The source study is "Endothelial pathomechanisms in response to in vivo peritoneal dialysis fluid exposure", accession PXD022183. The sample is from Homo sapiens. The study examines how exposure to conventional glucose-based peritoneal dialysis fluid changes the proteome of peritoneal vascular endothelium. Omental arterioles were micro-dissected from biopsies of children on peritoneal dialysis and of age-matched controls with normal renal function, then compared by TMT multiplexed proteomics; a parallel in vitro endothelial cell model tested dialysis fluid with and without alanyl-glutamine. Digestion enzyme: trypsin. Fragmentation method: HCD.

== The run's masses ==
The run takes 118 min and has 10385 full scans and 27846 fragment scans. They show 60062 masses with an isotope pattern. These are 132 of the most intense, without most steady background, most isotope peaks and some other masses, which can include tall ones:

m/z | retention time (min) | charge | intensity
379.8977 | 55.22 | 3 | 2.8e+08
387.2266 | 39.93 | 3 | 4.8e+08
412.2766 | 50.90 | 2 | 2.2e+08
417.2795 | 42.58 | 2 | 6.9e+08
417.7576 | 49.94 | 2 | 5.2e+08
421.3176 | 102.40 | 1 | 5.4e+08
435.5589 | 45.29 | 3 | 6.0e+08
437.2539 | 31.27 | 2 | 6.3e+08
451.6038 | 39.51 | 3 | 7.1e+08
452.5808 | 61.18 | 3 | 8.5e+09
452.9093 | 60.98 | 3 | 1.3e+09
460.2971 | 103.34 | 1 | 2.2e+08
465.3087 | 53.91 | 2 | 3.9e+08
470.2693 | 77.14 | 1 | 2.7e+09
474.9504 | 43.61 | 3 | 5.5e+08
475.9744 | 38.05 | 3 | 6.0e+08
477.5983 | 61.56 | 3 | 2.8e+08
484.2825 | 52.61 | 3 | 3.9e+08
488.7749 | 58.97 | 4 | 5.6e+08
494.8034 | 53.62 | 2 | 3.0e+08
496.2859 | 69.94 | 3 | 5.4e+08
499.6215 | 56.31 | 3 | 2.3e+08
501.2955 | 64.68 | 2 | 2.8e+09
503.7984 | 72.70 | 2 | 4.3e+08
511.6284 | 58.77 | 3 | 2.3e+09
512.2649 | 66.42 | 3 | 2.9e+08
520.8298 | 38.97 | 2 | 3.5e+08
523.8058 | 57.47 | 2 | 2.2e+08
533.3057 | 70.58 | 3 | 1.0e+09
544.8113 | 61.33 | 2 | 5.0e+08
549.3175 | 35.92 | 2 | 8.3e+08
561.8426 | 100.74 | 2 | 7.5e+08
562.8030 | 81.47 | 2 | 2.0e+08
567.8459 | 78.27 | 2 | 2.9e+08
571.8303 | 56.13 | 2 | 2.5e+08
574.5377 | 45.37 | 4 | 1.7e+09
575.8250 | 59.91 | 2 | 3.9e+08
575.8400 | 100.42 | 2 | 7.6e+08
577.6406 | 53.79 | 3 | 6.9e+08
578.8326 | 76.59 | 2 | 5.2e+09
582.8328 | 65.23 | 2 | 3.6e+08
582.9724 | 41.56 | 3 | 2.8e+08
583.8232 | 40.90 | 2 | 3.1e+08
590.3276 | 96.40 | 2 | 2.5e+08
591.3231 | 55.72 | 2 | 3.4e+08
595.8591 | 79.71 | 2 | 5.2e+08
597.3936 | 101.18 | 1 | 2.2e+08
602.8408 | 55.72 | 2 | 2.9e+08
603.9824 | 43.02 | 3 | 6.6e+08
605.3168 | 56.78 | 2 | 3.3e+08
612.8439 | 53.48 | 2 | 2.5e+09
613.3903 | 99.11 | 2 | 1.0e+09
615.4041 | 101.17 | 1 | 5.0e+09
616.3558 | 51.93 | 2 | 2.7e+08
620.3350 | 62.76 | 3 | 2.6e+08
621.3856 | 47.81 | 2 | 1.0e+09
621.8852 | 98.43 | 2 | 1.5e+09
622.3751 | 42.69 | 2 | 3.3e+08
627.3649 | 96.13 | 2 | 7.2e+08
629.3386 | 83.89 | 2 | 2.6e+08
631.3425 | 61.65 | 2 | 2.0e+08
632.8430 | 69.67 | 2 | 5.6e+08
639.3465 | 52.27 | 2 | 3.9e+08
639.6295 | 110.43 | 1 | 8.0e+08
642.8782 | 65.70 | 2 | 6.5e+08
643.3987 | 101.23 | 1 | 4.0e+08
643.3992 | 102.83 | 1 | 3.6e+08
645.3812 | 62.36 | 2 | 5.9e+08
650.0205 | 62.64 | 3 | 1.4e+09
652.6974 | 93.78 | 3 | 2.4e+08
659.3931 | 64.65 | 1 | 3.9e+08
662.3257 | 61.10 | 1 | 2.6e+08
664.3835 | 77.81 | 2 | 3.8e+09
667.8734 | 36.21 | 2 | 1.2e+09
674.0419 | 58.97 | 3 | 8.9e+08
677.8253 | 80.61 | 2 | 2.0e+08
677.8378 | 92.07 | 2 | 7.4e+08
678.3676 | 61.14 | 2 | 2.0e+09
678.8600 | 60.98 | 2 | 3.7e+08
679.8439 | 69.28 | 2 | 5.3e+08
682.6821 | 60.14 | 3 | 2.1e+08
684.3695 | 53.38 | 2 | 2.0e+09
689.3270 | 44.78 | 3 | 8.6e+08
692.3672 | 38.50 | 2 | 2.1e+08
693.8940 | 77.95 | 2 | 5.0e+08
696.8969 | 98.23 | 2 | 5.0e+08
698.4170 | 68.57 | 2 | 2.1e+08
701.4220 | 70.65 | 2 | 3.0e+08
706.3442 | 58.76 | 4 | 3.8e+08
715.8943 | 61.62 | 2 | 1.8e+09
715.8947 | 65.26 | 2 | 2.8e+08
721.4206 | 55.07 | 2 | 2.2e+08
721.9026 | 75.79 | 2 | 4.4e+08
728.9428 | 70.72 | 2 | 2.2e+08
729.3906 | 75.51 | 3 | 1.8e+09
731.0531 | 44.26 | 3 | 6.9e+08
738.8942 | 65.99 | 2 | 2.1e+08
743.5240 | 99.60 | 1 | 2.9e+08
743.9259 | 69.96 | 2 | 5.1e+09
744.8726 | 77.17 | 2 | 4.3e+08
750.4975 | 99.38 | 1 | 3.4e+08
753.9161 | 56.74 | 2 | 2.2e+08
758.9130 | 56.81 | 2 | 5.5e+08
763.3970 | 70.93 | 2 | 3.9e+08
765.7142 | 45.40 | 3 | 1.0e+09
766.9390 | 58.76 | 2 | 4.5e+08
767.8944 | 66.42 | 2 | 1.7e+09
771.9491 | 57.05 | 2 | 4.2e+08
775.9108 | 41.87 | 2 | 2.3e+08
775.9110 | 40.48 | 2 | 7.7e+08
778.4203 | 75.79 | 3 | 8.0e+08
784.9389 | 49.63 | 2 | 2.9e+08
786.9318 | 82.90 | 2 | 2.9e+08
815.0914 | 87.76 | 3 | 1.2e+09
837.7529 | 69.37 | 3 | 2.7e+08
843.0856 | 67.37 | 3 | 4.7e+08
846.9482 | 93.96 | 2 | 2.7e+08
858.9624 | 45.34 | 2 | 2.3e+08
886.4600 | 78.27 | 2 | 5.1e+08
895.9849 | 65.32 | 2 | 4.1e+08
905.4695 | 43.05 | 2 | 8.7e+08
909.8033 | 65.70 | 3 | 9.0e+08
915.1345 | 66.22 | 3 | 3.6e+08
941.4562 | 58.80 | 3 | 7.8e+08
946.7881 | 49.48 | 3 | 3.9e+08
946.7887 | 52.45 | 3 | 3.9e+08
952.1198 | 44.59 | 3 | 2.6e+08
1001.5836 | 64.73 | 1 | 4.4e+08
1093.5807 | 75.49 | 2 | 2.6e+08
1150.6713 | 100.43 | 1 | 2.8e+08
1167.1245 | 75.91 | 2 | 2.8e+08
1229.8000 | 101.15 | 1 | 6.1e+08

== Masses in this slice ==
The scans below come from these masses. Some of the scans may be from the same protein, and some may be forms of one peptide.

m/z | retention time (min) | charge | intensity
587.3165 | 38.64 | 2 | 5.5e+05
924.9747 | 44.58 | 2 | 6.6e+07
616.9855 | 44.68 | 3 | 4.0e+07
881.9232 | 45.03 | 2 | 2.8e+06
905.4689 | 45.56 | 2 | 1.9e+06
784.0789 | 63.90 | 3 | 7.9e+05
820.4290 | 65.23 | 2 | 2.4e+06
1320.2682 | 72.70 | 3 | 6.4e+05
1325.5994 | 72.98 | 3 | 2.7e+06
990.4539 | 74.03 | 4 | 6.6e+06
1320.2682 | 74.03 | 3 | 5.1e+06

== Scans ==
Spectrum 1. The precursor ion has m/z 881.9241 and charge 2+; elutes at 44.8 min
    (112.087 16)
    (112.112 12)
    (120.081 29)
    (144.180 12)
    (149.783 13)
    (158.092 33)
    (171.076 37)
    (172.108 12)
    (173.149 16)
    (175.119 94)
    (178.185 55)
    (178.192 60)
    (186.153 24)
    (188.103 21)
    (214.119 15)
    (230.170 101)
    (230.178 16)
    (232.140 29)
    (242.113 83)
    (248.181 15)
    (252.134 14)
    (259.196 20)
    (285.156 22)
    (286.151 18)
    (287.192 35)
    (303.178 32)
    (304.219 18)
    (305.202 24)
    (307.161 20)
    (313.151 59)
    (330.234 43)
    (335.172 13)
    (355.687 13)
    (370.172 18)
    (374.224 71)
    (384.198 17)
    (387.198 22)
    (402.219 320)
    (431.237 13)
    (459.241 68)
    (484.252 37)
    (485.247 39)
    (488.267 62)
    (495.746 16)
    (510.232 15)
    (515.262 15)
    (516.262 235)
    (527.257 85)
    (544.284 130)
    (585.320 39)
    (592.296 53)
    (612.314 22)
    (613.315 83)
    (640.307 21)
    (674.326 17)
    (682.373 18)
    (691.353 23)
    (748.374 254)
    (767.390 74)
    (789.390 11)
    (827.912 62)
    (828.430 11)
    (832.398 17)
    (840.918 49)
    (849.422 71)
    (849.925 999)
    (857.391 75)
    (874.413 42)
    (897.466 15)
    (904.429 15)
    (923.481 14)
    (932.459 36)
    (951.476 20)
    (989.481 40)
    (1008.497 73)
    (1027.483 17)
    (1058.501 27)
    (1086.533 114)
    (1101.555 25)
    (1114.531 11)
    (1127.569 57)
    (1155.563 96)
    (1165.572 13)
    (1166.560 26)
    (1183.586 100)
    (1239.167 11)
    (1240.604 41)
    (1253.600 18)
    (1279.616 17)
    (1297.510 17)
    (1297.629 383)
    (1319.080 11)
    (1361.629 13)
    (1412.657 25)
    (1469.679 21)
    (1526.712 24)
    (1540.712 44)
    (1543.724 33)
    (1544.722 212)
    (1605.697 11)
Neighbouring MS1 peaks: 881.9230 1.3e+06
Call: [+229.1629]-GDGGPPGM[+15.9949]TGFP[+15.9949]GAAGR
Match confidence: likely
Alternatives: none
Ions assigned:
112.09: imm R-17
120.08: imm F
158.09: y1-17
175.12: y1
230.17: tag ion
232.14: y2
242.11: internal-P[+15.9949]GA
252.13: internal-GPP
259.20: a1
286.15: y3-17
287.19: b1
303.18: y3
313.15: internal-P[+15.9949]GAA
370.17: internal-P[+15.9949]GAAG
374.22: a2
402.22: b2
431.24: y5
459.24: b3
488.27: a4
516.26: b4
527.26: y6-17
544.28: y6
585.32: a5
613.32: b5
674.33: y7-17
691.35: y7
748.37: y8
767.39: b7
832.40: y9-17
849.42: y9
849.93: precursor-64(2+)
932.46: y10-64
951.48: b9-64
989.48: y11-64
1008.50: b10-64
1086.53: y12-64
1155.56: b11-64
1183.59: y13-64
1240.60: y14-64
1297.63: y15-64
1361.63: y15
1412.66: y16-64

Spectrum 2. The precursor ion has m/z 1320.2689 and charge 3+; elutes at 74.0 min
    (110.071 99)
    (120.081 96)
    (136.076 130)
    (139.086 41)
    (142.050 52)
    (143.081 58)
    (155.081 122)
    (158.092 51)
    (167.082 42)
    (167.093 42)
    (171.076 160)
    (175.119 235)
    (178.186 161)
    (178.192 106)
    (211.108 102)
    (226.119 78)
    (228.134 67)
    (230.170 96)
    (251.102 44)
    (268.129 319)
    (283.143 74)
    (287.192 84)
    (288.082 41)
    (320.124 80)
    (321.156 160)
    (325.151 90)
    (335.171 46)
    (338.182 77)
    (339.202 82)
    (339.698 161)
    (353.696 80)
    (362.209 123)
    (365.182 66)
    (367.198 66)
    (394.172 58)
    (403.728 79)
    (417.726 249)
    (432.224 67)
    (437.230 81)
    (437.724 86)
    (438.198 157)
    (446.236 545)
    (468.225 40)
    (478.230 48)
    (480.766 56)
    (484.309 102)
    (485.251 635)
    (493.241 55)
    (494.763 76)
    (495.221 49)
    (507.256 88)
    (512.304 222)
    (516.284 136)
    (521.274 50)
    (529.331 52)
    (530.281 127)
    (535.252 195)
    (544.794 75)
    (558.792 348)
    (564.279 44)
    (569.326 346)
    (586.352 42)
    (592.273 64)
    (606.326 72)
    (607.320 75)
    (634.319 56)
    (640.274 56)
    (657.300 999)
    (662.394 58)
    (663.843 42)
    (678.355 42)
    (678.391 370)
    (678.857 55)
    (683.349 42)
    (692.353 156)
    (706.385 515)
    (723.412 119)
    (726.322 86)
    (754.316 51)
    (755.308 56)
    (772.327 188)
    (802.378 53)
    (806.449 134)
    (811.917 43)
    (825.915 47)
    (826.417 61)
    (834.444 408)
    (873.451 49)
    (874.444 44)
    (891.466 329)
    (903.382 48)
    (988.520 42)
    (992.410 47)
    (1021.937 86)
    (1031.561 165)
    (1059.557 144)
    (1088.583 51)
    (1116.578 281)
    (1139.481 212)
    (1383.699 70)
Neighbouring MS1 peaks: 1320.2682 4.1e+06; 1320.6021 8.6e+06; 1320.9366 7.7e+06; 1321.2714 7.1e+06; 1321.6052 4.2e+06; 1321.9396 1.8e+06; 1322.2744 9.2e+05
Call: [+229.1629]-GPQGHQGPAGPP[+15.9949]GPP[+15.9949]GPP[+15.9949]GP[+15.9949]PGVSGGGYDFGYDGDFYR
Match confidence: unlikely
Alternatives: [+229.1629]-GPQGHQGPAGPP[+15.9949]GP[+15.9949]PGPP[+15.9949]GPP[+15.9949]GVSGGGYDFGYDGDFYR - unlikely
Ions assigned, taking the likeliest candidate:
110.07: imm H
120.08: imm F
136.08: imm Y
143.08: internal-P[+15.9949]G-28
155.08: internal-GP
158.09: y1-17
171.08: internal-P[+15.9949]G
175.12: y1
211.11: internal-PP[+15.9949]
226.12: internal-PQ
230.17: tag ion
268.13: internal-GPP[+15.9949]
283.14: internal-PQG
287.19: b1
288.08: internal-DGD
320.12: internal-DFG
321.16: y2-17
325.15: internal-GPP[+15.9949]G
338.18: y2
353.70: b5(2+)
365.18: internal-PP[+15.9949]GP
367.20: internal-P[+15.9949]PGV
417.73: b6(2+)
437.23: b7-18(2+)
437.72: b7-17(2+)
438.20: internal-P[+15.9949]GPP[+15.9949]G
446.24: b7(2+)
468.23: y3-17
478.23: internal-PP[+15.9949]GPP[+15.9949]
484.31: a3
485.25: y3
493.24: internal-PAGPP[+15.9949]G
494.76: b8(2+)
512.30: b3
521.27: b9-18(2+)
530.28: b9(2+)
535.25: internal-PP[+15.9949]GPP[+15.9949]G
558.79: b10(2+)
569.33: b4
607.32: b11(2+)
640.27: y5-17
657.30: y5
663.84: b12(2+)
678.39: a5
683.35: b13-18(2+)
692.35: b13(2+)
706.39: b5
754.32: y6-18
755.31: y6-17
772.33: y6
806.45: a6
825.92: b16(2+)
826.42: b16(2+) M+1
834.44: b6
873.45: b7-18
874.44: b17(2+)
891.47: b7
988.52: b8
992.41: y8
1031.56: a9
1059.56: b9
1088.58: a10
1116.58: b10
1139.48: y9
1383.70: b13

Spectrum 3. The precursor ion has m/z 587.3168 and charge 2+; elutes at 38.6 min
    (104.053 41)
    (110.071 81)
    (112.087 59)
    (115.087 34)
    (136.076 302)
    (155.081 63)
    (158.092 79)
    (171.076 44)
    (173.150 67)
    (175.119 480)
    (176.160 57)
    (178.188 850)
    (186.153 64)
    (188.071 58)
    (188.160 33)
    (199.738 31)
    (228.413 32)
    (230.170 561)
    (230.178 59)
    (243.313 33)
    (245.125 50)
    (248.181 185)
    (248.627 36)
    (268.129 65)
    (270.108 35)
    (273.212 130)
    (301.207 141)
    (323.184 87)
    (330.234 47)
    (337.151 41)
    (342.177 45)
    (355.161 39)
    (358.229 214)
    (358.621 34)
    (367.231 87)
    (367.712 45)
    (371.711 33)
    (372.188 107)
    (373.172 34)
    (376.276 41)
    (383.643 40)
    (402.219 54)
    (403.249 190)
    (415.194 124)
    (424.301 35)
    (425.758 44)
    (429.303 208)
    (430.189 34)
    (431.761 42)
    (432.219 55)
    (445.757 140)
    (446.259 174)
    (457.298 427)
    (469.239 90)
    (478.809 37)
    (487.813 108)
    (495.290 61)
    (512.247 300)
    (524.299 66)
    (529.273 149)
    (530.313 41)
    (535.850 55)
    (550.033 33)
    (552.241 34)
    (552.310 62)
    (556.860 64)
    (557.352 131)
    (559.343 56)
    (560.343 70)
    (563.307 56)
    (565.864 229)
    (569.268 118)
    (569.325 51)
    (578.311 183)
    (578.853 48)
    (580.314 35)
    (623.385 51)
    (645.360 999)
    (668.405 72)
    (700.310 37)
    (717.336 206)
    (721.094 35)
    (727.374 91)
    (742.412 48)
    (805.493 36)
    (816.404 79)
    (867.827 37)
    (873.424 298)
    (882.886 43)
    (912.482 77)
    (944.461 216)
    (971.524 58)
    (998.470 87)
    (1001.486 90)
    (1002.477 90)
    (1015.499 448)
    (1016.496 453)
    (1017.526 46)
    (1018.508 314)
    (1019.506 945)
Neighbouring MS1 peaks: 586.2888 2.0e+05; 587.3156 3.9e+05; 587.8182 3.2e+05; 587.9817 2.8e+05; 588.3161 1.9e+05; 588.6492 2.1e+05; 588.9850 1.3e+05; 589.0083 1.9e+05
Call: [+229.1629]-AGVMGPP[+15.9949]GSR
Match confidence: likely
Alternatives: none
Ions assigned:
104.05: imm M
112.09: imm R-17
158.09: y1-17
175.12: y1
230.17: tag ion
245.13: y2-17
268.13: internal-GPP[+15.9949]
273.21: a1
301.21: b1
330.23: a2
355.16: internal-PP[+15.9949]GS
358.23: b2
415.19: y4-17
429.30: a3
432.22: y4
457.30: b3
512.25: y5-17
529.27: y5
569.27: y6-17
578.31: precursor-18(2+)
645.36: b5
700.31: y7-17
717.34: y7
742.41: b6
816.40: y8
873.42: y9
912.48: b8

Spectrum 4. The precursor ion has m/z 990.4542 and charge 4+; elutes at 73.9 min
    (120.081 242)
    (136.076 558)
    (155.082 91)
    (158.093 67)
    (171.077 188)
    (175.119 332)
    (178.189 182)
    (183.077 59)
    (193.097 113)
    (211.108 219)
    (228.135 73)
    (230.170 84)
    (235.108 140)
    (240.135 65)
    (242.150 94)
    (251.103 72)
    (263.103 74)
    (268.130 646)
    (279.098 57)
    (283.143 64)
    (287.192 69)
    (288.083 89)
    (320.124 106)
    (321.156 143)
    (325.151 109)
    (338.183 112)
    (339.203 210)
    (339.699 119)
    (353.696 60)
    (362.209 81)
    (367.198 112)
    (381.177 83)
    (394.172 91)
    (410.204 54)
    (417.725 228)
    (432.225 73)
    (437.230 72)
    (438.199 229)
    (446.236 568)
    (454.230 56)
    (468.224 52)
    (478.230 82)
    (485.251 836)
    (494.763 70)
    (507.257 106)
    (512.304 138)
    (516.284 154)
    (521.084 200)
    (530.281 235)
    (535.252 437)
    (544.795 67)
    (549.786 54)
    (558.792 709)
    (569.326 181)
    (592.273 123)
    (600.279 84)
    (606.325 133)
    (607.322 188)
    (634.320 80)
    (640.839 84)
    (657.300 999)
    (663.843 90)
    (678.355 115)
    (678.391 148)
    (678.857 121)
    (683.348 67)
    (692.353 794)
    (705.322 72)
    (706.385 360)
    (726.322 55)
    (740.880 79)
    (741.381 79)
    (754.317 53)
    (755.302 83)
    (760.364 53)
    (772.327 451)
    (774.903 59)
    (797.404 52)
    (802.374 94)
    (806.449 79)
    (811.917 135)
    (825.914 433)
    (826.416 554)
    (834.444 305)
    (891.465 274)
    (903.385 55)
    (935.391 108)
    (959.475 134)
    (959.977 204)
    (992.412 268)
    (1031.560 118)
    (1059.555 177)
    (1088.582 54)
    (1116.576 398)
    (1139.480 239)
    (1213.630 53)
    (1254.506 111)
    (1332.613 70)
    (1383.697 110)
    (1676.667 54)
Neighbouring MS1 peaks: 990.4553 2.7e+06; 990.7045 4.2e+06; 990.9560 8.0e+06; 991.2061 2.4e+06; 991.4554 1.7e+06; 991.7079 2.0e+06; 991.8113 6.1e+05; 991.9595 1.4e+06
Call: [+229.1629]-GPQGHQGPAGPP[+15.9949]GPP[+15.9949]GPP[+15.9949]GP[+15.9949]PGVSGGGYDFGYDGDFYR
Match confidence: unlikely
Alternatives: [+229.1629]-GPQGHQGPAGPP[+15.9949]GPP[+15.9949]GP[+15.9949]PGPP[+15.9949]GVSGGGYDFGYDGDFYR - unlikely
Ions assigned, taking the likeliest candidate:
120.08: imm F
136.08: imm Y
155.08: internal-GP
158.09: y1-17
171.08: internal-P[+15.9949]G
175.12: y1
211.11: internal-PP[+15.9949]
230.17: tag ion
235.11: internal-DF-28
251.10: internal-YD-28
263.10: internal-DF
268.13: internal-GPP[+15.9949]
279.10: internal-YD
287.19: b1
288.08: internal-DGD
320.12: internal-DFG
321.16: y2-17
325.15: internal-GPP[+15.9949]G
338.18: y2
353.70: b5(2+)
367.20: internal-P[+15.9949]PGV
381.18: internal-P[+15.9949]GPP[+15.9949]
417.73: b6(2+)
437.23: b7-18(2+)
438.20: internal-P[+15.9949]GPP[+15.9949]G
446.24: b7(2+)
454.23: internal-P[+15.9949]PGVS
468.22: y3-17
478.23: internal-PP[+15.9949]GPP[+15.9949]
485.25: y3
494.76: b8(2+)
512.30: b3
530.28: b9(2+)
535.25: internal-PP[+15.9949]GPP[+15.9949]G
549.79: b10-18(2+)
558.79: b10(2+)
569.33: b4
600.28: y4
607.32: b11(2+)
657.30: y5
663.84: b12(2+)
678.39: a5
683.35: b13-18(2+)
692.35: b13(2+)
706.39: b5
740.88: b14(2+)
741.38: b14(2+) M+1
754.32: y6-18
755.30: y6-17
772.33: y6
797.40: b15(2+)
806.45: a6
825.91: b16(2+)
826.42: b16(2+) M+1
834.44: b6
891.47: b7
935.39: y7
959.48: b19(2+)
959.98: b19(2+) M+1
992.41: y8
1031.56: a9
1059.56: b9
1088.58: a10
1116.58: b10
1139.48: y9
1213.63: b11
1254.51: y10
1383.70: b13

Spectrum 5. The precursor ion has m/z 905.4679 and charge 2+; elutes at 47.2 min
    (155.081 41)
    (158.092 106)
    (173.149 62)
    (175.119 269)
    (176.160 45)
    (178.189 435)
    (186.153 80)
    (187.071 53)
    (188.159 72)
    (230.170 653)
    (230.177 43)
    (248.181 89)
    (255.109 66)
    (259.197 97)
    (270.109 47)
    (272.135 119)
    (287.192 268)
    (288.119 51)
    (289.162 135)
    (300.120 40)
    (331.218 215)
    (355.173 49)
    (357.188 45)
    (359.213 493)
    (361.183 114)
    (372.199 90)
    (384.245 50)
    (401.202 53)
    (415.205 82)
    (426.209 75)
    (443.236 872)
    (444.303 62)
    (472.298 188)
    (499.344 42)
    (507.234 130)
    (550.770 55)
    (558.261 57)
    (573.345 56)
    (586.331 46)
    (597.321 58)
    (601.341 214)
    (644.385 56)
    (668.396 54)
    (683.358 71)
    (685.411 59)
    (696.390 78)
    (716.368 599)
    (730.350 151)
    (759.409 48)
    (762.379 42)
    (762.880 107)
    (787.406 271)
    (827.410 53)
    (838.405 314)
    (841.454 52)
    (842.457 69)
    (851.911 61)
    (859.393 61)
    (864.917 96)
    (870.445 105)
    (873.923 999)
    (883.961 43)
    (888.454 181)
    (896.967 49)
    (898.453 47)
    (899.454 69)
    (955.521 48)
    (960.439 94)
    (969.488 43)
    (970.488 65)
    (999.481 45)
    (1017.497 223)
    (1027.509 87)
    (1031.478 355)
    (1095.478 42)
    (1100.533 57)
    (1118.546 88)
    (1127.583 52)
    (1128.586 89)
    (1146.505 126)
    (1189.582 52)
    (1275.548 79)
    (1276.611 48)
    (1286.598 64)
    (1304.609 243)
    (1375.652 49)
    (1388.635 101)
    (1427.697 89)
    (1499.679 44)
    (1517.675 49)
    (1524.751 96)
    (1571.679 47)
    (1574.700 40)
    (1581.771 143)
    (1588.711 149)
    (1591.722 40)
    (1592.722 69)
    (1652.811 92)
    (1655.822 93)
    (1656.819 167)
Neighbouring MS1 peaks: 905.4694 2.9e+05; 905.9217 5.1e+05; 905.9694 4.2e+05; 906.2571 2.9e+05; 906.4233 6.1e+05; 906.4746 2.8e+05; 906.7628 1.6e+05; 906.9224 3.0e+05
Call: [+229.1629]-GPP[+15.9949]GESGAAGPTGPIGSR
Match confidence: possible
Alternatives: none
Ions assigned:
158.09: y1-17
175.12: y1
230.17: tag ion
259.20: a1
287.19: b1
384.25: b2
586.33: y6
683.36: b5
762.38: y17(2+)
827.41: b7
841.45: y9
898.45: b8
969.49: b9
1127.58: y13

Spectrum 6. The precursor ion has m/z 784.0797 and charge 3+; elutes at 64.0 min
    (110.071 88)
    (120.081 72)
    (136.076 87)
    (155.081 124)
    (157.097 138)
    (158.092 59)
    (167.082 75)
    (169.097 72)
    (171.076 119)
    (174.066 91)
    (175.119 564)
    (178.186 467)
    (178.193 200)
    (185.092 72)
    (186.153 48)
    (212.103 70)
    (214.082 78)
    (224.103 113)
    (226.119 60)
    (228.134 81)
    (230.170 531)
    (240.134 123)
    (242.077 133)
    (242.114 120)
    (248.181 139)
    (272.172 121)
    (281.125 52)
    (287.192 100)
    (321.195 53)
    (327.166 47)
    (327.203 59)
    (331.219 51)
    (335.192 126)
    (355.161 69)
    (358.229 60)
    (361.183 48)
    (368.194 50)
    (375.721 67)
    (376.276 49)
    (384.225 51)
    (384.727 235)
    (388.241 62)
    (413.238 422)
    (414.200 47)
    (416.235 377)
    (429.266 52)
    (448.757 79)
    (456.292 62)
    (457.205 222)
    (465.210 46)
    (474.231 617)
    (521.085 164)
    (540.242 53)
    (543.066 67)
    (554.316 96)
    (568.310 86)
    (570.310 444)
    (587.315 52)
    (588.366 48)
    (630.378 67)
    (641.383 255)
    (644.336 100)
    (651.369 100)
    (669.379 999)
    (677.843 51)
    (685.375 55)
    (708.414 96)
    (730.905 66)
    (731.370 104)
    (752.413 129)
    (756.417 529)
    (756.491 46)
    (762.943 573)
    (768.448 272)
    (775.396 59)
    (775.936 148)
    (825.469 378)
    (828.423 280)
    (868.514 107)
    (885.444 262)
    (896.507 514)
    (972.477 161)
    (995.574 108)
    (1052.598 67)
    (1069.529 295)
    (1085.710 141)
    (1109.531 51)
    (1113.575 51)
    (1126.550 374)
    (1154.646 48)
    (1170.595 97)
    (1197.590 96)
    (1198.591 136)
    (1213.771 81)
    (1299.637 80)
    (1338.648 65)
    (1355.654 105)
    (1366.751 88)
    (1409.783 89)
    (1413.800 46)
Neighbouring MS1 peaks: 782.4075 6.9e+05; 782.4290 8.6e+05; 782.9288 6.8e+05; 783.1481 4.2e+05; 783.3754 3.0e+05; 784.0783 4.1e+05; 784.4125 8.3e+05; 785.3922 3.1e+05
Call: [+229.1629]-GEPGVVGAVGTAGPSGPSGLP[+15.9949]GER
Match confidence: probable
Alternatives: none
Ions assigned:
155.08: internal-PG
157.10: internal-GV
158.09: y1-17
167.08: internal-PS-18
171.08: internal-P[+15.9949]G
175.12: y1
185.09: internal-PS
224.10: internal-GPS-18
226.12: internal-AGP
228.13: internal-VGA
230.17: tag ion
242.11: internal-GPS
287.19: b1
327.17: internal-TAGP
327.20: internal-VVGA
361.18: y3
388.24: a2
416.24: b2
457.21: y4-17
474.23: y4
570.31: b4
587.32: y5
641.38: a5
644.34: y6
651.37: b5-18
669.38: b5
731.37: y7
768.45: b6
825.47: b7
828.42: y8
868.51: a8
885.44: y9
896.51: b8
972.48: y10
995.57: b9
1052.60: b10
1069.53: y11
1109.53: y12-17
1126.55: y12
1197.59: y13
1198.59: y13 M+1
1355.65: y15

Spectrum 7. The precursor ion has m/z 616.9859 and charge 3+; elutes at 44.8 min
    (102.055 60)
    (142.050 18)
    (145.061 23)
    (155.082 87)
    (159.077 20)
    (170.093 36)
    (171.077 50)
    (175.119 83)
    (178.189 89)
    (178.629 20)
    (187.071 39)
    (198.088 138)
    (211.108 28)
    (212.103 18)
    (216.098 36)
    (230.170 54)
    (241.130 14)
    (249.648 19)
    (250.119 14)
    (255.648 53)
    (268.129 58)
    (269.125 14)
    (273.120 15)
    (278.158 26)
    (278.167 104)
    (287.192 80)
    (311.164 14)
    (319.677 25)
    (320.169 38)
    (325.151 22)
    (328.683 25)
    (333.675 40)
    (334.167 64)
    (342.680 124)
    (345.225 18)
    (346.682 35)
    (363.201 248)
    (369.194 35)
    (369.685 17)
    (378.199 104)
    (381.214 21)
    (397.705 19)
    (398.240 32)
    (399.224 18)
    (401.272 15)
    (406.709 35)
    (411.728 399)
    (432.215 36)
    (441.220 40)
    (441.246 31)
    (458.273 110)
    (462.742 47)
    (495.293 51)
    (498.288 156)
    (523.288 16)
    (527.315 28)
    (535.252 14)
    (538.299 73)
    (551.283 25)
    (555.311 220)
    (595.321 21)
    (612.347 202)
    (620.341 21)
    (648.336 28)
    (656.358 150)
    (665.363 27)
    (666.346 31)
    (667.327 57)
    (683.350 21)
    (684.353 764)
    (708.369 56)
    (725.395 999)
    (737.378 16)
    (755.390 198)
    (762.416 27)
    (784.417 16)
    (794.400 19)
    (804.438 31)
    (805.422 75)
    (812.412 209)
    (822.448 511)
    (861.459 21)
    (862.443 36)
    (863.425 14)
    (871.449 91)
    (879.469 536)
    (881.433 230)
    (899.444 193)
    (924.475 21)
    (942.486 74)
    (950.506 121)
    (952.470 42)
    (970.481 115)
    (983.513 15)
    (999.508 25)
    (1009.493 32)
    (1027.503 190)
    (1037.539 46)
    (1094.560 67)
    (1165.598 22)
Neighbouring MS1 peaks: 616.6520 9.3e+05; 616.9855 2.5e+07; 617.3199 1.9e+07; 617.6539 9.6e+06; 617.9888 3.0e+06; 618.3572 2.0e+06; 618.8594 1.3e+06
Call: [+229.1629]-GPNGEAGSAGPP[+15.9949]GPP[+15.9949]GLR
Match confidence: probable
Alternatives: none
Ions assigned:
102.06: imm E
145.06: internal-GS
155.08: internal-GP
159.08: internal-SA
171.08: internal-P[+15.9949]G
175.12: y1
187.07: internal-GE
198.09: internal-AGS-18
211.11: internal-PP[+15.9949]
212.10: internal-PN
216.10: internal-AGS
230.17: tag ion
268.13: internal-GPP[+15.9949]
269.13: internal-PNG
273.12: internal-GSAG
278.17: y5(2+)
287.19: b1
325.15: internal-GPP[+15.9949]G
345.23: y3
363.20: y7(2+)
381.21: internal-PP[+15.9949]GL
411.73: y8(2+)
441.25: y4-17
458.27: y4
498.29: b3
527.32: a4
535.25: internal-PP[+15.9949]GPP[+15.9949]G
538.30: y5-17
551.28: internal-P[+15.9949]GPP[+15.9949]GL
555.31: b4
595.32: y6-17
612.35: y6
656.36: a5
666.35: b5-18
667.33: b5-17
684.35: b5
708.37: y7-17
725.40: y7
737.38: b6-18
755.39: b6
784.42: a7
794.40: b7-18
805.42: y8-17
812.41: b7
822.45: y8
862.44: y9-17
871.45: a8
879.47: y9
881.43: b8-18
899.44: b8
942.49: a9
950.51: y10
952.47: b9-18
970.48: b9
999.51: a10
1009.49: b10-18
1027.50: b10
1037.54: y11
1094.56: y12
1165.60: y13

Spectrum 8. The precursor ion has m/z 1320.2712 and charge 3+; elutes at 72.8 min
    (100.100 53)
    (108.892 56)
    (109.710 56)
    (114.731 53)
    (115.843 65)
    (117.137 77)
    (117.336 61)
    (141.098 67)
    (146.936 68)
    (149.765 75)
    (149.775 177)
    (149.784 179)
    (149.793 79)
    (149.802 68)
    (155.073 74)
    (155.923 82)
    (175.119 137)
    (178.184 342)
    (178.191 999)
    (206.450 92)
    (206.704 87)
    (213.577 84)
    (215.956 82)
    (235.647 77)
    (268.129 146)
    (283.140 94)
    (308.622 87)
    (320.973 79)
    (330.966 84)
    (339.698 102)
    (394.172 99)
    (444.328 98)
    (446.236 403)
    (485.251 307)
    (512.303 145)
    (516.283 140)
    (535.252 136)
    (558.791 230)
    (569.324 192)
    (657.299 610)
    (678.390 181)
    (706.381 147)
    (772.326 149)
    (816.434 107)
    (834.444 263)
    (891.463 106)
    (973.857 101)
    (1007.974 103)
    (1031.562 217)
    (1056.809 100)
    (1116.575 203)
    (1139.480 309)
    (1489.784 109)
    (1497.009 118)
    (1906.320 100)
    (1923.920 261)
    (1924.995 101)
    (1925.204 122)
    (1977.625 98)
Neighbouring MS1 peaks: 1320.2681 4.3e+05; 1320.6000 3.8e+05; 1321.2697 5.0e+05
Call: [+229.1629]-GPQGHQGPAGPP[+15.9949]GP[+15.9949]P[+15.9949]GPP[+15.9949]GPPGVSGGGYDFGYDGDFYR
Match confidence: unlikely
Alternatives: [+229.1629]-GPQGHQGPAGP[+15.9949]P[+15.9949]GPP[+15.9949]GPPGPP[+15.9949]GVSGGGYDFGYDGDFYR - unlikely; [+229.1629]-GPQGHQGPAGPP[+15.9949]GP[+15.9949]P[+15.9949]GPPGPP[+15.9949]GVSGGGYDFGYDGDFYR - unlikely; [+229.1629]-GPQGHQGPAGP[+15.9949]P[+15.9949]GPP[+15.9949]GPP[+15.9949]GPPGVSGGGYDFGYDGDFYR - unlikely
Ions assigned, taking the likeliest candidate:
175.12: y1
268.13: internal-GPP[+15.9949]
283.14: internal-PQG
446.24: b7(2+)
485.25: y3
512.30: b3
535.25: internal-P[+15.9949]GPP[+15.9949]GP
558.79: b10(2+)
569.32: b4
657.30: y5
678.39: a5
706.38: b5
772.33: y6
816.43: b6-18
834.44: b6
891.46: b7
1116.58: b10
1139.48: y9

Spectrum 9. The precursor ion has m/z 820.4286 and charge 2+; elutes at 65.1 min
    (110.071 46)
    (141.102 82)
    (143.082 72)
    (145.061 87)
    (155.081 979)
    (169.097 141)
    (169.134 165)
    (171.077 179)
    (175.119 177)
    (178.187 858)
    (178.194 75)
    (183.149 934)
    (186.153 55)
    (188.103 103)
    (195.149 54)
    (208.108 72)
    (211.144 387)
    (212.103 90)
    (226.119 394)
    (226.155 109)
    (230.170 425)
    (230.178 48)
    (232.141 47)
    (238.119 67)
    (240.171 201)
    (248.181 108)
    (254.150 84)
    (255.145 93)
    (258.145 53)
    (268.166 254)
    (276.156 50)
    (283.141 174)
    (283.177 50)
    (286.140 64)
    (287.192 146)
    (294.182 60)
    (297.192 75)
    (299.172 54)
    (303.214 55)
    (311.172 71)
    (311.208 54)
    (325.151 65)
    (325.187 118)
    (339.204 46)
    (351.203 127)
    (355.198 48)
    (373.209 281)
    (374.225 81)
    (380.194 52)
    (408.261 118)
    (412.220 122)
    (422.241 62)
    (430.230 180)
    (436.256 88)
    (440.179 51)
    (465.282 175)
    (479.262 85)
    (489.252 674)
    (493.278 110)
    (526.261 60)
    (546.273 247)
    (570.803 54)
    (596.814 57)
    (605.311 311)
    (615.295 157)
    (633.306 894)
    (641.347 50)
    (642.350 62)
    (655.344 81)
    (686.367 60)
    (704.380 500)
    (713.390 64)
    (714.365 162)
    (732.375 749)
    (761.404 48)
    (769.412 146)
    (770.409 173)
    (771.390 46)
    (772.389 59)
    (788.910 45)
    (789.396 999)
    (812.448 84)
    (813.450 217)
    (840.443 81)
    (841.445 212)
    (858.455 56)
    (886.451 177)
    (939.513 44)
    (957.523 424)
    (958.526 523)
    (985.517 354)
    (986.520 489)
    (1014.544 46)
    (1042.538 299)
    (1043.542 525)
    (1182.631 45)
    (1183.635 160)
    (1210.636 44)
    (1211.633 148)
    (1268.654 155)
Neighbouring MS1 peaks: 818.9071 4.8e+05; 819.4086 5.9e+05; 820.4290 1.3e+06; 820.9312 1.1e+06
Call: [+229.1629]-GSDGSVGPVGPAGPIGS
Match confidence: confident
Alternatives: none
Ions assigned:
145.06: y2-18
226.12: internal-GPA
230.17: tag ion
254.15: internal-VGP
258.15: y3-18
268.17: internal-GPI
276.16: y3
283.14: internal-GPAG
287.19: b1
311.17: internal-GPVG
325.19: internal-VGPA
339.20: internal-AGPI
351.20: internal-PVGP
355.20: y4-18
373.21: y4
374.23: b2
412.22: y5-18
422.24: internal-PVGPA
430.23: y5
436.26: internal-PAGPI
479.26: internal-PVGPAG
489.25: b3
493.28: internal-PAGPIG
546.27: b4
605.31: a5
615.30: b5-18
633.31: b5
655.34: y8
704.38: a6
714.37: b6-18
732.38: b6
761.40: a7
771.39: b7-18
789.40: b7
858.46: a8
886.45: b8
957.52: a9
985.52: b9
1014.54: a10
1042.54: b10
1182.63: a12
1210.64: b12

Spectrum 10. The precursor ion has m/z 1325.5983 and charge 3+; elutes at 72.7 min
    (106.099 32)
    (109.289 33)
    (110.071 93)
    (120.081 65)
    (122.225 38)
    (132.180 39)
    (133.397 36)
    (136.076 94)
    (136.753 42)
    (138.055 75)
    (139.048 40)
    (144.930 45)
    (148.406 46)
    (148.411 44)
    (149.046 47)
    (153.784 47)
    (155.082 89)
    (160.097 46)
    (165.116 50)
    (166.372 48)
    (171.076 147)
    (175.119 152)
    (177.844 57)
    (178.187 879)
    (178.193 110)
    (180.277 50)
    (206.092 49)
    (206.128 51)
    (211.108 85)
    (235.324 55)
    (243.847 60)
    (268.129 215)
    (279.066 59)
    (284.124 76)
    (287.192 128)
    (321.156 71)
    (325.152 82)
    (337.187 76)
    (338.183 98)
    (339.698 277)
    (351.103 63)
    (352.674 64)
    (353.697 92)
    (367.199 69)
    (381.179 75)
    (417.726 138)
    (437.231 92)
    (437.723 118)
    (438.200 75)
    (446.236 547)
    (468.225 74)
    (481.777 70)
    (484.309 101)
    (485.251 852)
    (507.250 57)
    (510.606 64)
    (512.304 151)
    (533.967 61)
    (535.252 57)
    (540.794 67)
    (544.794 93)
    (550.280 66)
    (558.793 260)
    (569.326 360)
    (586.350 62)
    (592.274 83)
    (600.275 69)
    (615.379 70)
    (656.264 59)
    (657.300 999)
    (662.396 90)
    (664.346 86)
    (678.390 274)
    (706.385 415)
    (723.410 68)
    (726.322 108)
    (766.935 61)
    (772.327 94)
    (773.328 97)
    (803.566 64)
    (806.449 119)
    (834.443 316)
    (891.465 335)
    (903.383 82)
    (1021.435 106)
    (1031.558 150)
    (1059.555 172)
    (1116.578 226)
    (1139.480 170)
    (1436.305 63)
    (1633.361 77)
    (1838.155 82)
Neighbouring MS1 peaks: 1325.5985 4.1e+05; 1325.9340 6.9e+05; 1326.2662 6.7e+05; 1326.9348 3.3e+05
Call: [+229.1629]-GPQGHQGPAGP[+15.9949]P[+15.9949]GP[+15.9949]P[+15.9949]GPPGPP[+15.9949]GVSGGGYDFGYDGDFYR
Match confidence: unlikely
Alternatives: [+229.1629]-GPQGHQGPAGPP[+15.9949]GP[+15.9949]P[+15.9949]GPP[+15.9949]GP[+15.9949]PGVSGGGYDFGYDGDFYR - unlikely; [+229.1629]-GPQGHQGPAGP[+15.9949]P[+15.9949]GPP[+15.9949]GPP[+15.9949]GP[+15.9949]PGVSGGGYDFGYDGDFYR - unlikely
Ions assigned, taking the likeliest candidate:
110.07: imm H
120.08: imm F
136.08: imm Y
155.08: internal-GP
171.08: internal-GP[+15.9949]
175.12: y1
211.11: internal-PP[+15.9949]
268.13: internal-P[+15.9949]GP
284.12: internal-GP[+15.9949]P[+15.9949]
287.19: b1
321.16: y2-17
325.15: internal-GPP[+15.9949]G
338.18: y2
353.70: b5(2+)
367.20: internal-PP[+15.9949]GV
381.18: internal-P[+15.9949]P[+15.9949]GP
417.73: b6(2+)
437.23: b7-18(2+)
437.72: b7-17(2+)
446.24: b7(2+)
468.23: y3-17
484.31: a3
485.25: y3
512.30: b3
535.25: internal-P[+15.9949]P[+15.9949]GPPG
550.28: b10-17(2+)
558.79: b10(2+)
569.33: b4
600.28: y4
657.30: y5
678.39: a5
706.39: b5
772.33: y6
806.45: a6
834.44: b6
891.47: b7
1021.44: y19(2+)
1031.56: a9
1059.56: b9
1116.58: b10
1139.48: y9

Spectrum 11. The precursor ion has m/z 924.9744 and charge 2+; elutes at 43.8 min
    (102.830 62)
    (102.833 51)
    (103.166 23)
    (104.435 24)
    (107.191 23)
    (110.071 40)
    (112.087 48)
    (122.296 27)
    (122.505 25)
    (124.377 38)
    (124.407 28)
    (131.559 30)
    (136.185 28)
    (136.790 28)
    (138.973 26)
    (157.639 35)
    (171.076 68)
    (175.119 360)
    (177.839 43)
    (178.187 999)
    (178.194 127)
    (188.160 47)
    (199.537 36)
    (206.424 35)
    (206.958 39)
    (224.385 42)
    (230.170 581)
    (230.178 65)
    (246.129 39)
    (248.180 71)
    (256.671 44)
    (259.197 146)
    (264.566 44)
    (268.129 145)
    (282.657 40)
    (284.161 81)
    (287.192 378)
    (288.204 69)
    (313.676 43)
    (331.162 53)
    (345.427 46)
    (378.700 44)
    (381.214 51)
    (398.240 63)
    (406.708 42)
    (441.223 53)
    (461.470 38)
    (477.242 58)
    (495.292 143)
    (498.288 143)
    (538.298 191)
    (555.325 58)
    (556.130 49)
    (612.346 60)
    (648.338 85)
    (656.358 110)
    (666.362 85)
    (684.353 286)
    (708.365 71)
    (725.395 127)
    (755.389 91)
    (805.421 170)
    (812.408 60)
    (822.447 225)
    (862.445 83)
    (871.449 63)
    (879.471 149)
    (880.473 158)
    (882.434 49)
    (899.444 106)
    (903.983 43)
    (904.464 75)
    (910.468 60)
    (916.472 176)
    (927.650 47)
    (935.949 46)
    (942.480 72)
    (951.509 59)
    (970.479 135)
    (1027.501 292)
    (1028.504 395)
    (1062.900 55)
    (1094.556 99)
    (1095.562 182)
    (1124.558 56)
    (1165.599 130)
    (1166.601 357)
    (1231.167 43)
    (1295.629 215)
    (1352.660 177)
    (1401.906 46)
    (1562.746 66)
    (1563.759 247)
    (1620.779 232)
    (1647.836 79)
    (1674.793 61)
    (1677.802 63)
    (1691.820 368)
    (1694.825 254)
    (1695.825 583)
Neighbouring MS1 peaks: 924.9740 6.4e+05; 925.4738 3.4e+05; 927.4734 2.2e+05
Same neutral mass as scan 7, in a different charge state. Shared peaks include scan 7's b10, y1, y6, y7, y8, y9, y12 and y13.
Call: [+229.1629]-GPNGEAGSAGPP[+15.9949]GPP[+15.9949]GLR
Match confidence: likely
Alternatives: none
Ions assigned:
112.09: imm R-17
175.12: y1
230.17: tag ion
259.20: a1
268.13: internal-GPP[+15.9949]
284.16: internal-P[+15.9949]GL
287.19: b1
288.20: y2
381.21: internal-PP[+15.9949]GL
498.29: b3
538.30: y5-17
555.33: y5
612.35: y6
656.36: a5
684.35: b5
708.37: y7-17
725.40: y7
755.39: b6
805.42: y8-17
812.41: b7
822.45: y8
862.45: y9-17
871.45: a8
879.47: y9
880.47: y9 M+1
899.44: b8
942.48: a9
970.48: b9
1027.50: b10
1094.56: y12
1124.56: b11
1165.60: y13
1562.75: y17

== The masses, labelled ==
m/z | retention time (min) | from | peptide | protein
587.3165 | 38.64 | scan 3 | [+229.1629]-AGVMGPP[+15.9949]GSR (uncertain) | COL1A2, if the peptide is right
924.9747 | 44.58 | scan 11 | [+229.1629]-GPNGEAGSAGPP[+15.9949]GPP[+15.9949]GLR (uncertain) | COL1A2, if the peptide is right
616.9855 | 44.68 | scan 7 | [+229.1629]-GPNGEAGSAGPP[+15.9949]GPP[+15.9949]GLR | COL1A2
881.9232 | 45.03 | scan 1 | [+229.1629]-GDGGPPGM[+15.9949]TGFP[+15.9949]GAAGR (uncertain) | COL1A2, if the peptide is right
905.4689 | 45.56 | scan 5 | [+229.1629]-GPP[+15.9949]GESGAAGPTGPIGSR (only a guess) | COL1A2, if the peptide is right
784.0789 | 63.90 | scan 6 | [+229.1629]-GEPGVVGAVGTAGPSGPSGLP[+15.9949]GER | COL1A2
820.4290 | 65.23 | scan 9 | [+229.1629]-GSDGSVGPVGPAGPIGS | COL1A2
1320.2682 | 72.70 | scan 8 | [+229.1629]-GPQGHQGPAGPP[+15.9949]GP[+15.9949]P[+15.9949]GPP[+15.9949]GPPGVSGGGYDFGYDGDFYR (only a guess) | COL1A2, if the peptide is right
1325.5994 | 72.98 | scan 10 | [+229.1629]-GPQGHQGPAGP[+15.9949]P[+15.9949]GP[+15.9949]P[+15.9949]GPPGPP[+15.9949]GVSGGGYDFGYDGDFYR (only a guess) | COL1A2, if the peptide is right
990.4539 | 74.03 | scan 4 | [+229.1629]-GPQGHQGPAGPP[+15.9949]GPP[+15.9949]GPP[+15.9949]GP[+15.9949]PGVSGGGYDFGYDGDFYR (only a guess) | COL1A2, if the peptide is right
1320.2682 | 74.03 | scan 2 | [+229.1629]-GPQGHQGPAGPP[+15.9949]GPP[+15.9949]GPP[+15.9949]GP[+15.9949]PGVSGGGYDFGYDGDFYR (only a guess) | COL1A2, if the peptide is right

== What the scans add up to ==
- Scans 6, 7 and 9: 3 peptides of Collagen alpha-2(I) chain (COL1A2, P08123). These scans cover residues 235-251, 382-399 and 622-645 of its 1366 residues. Scans 1, 2, 3, 4, 5, 8, 10 and 11 may belong here too.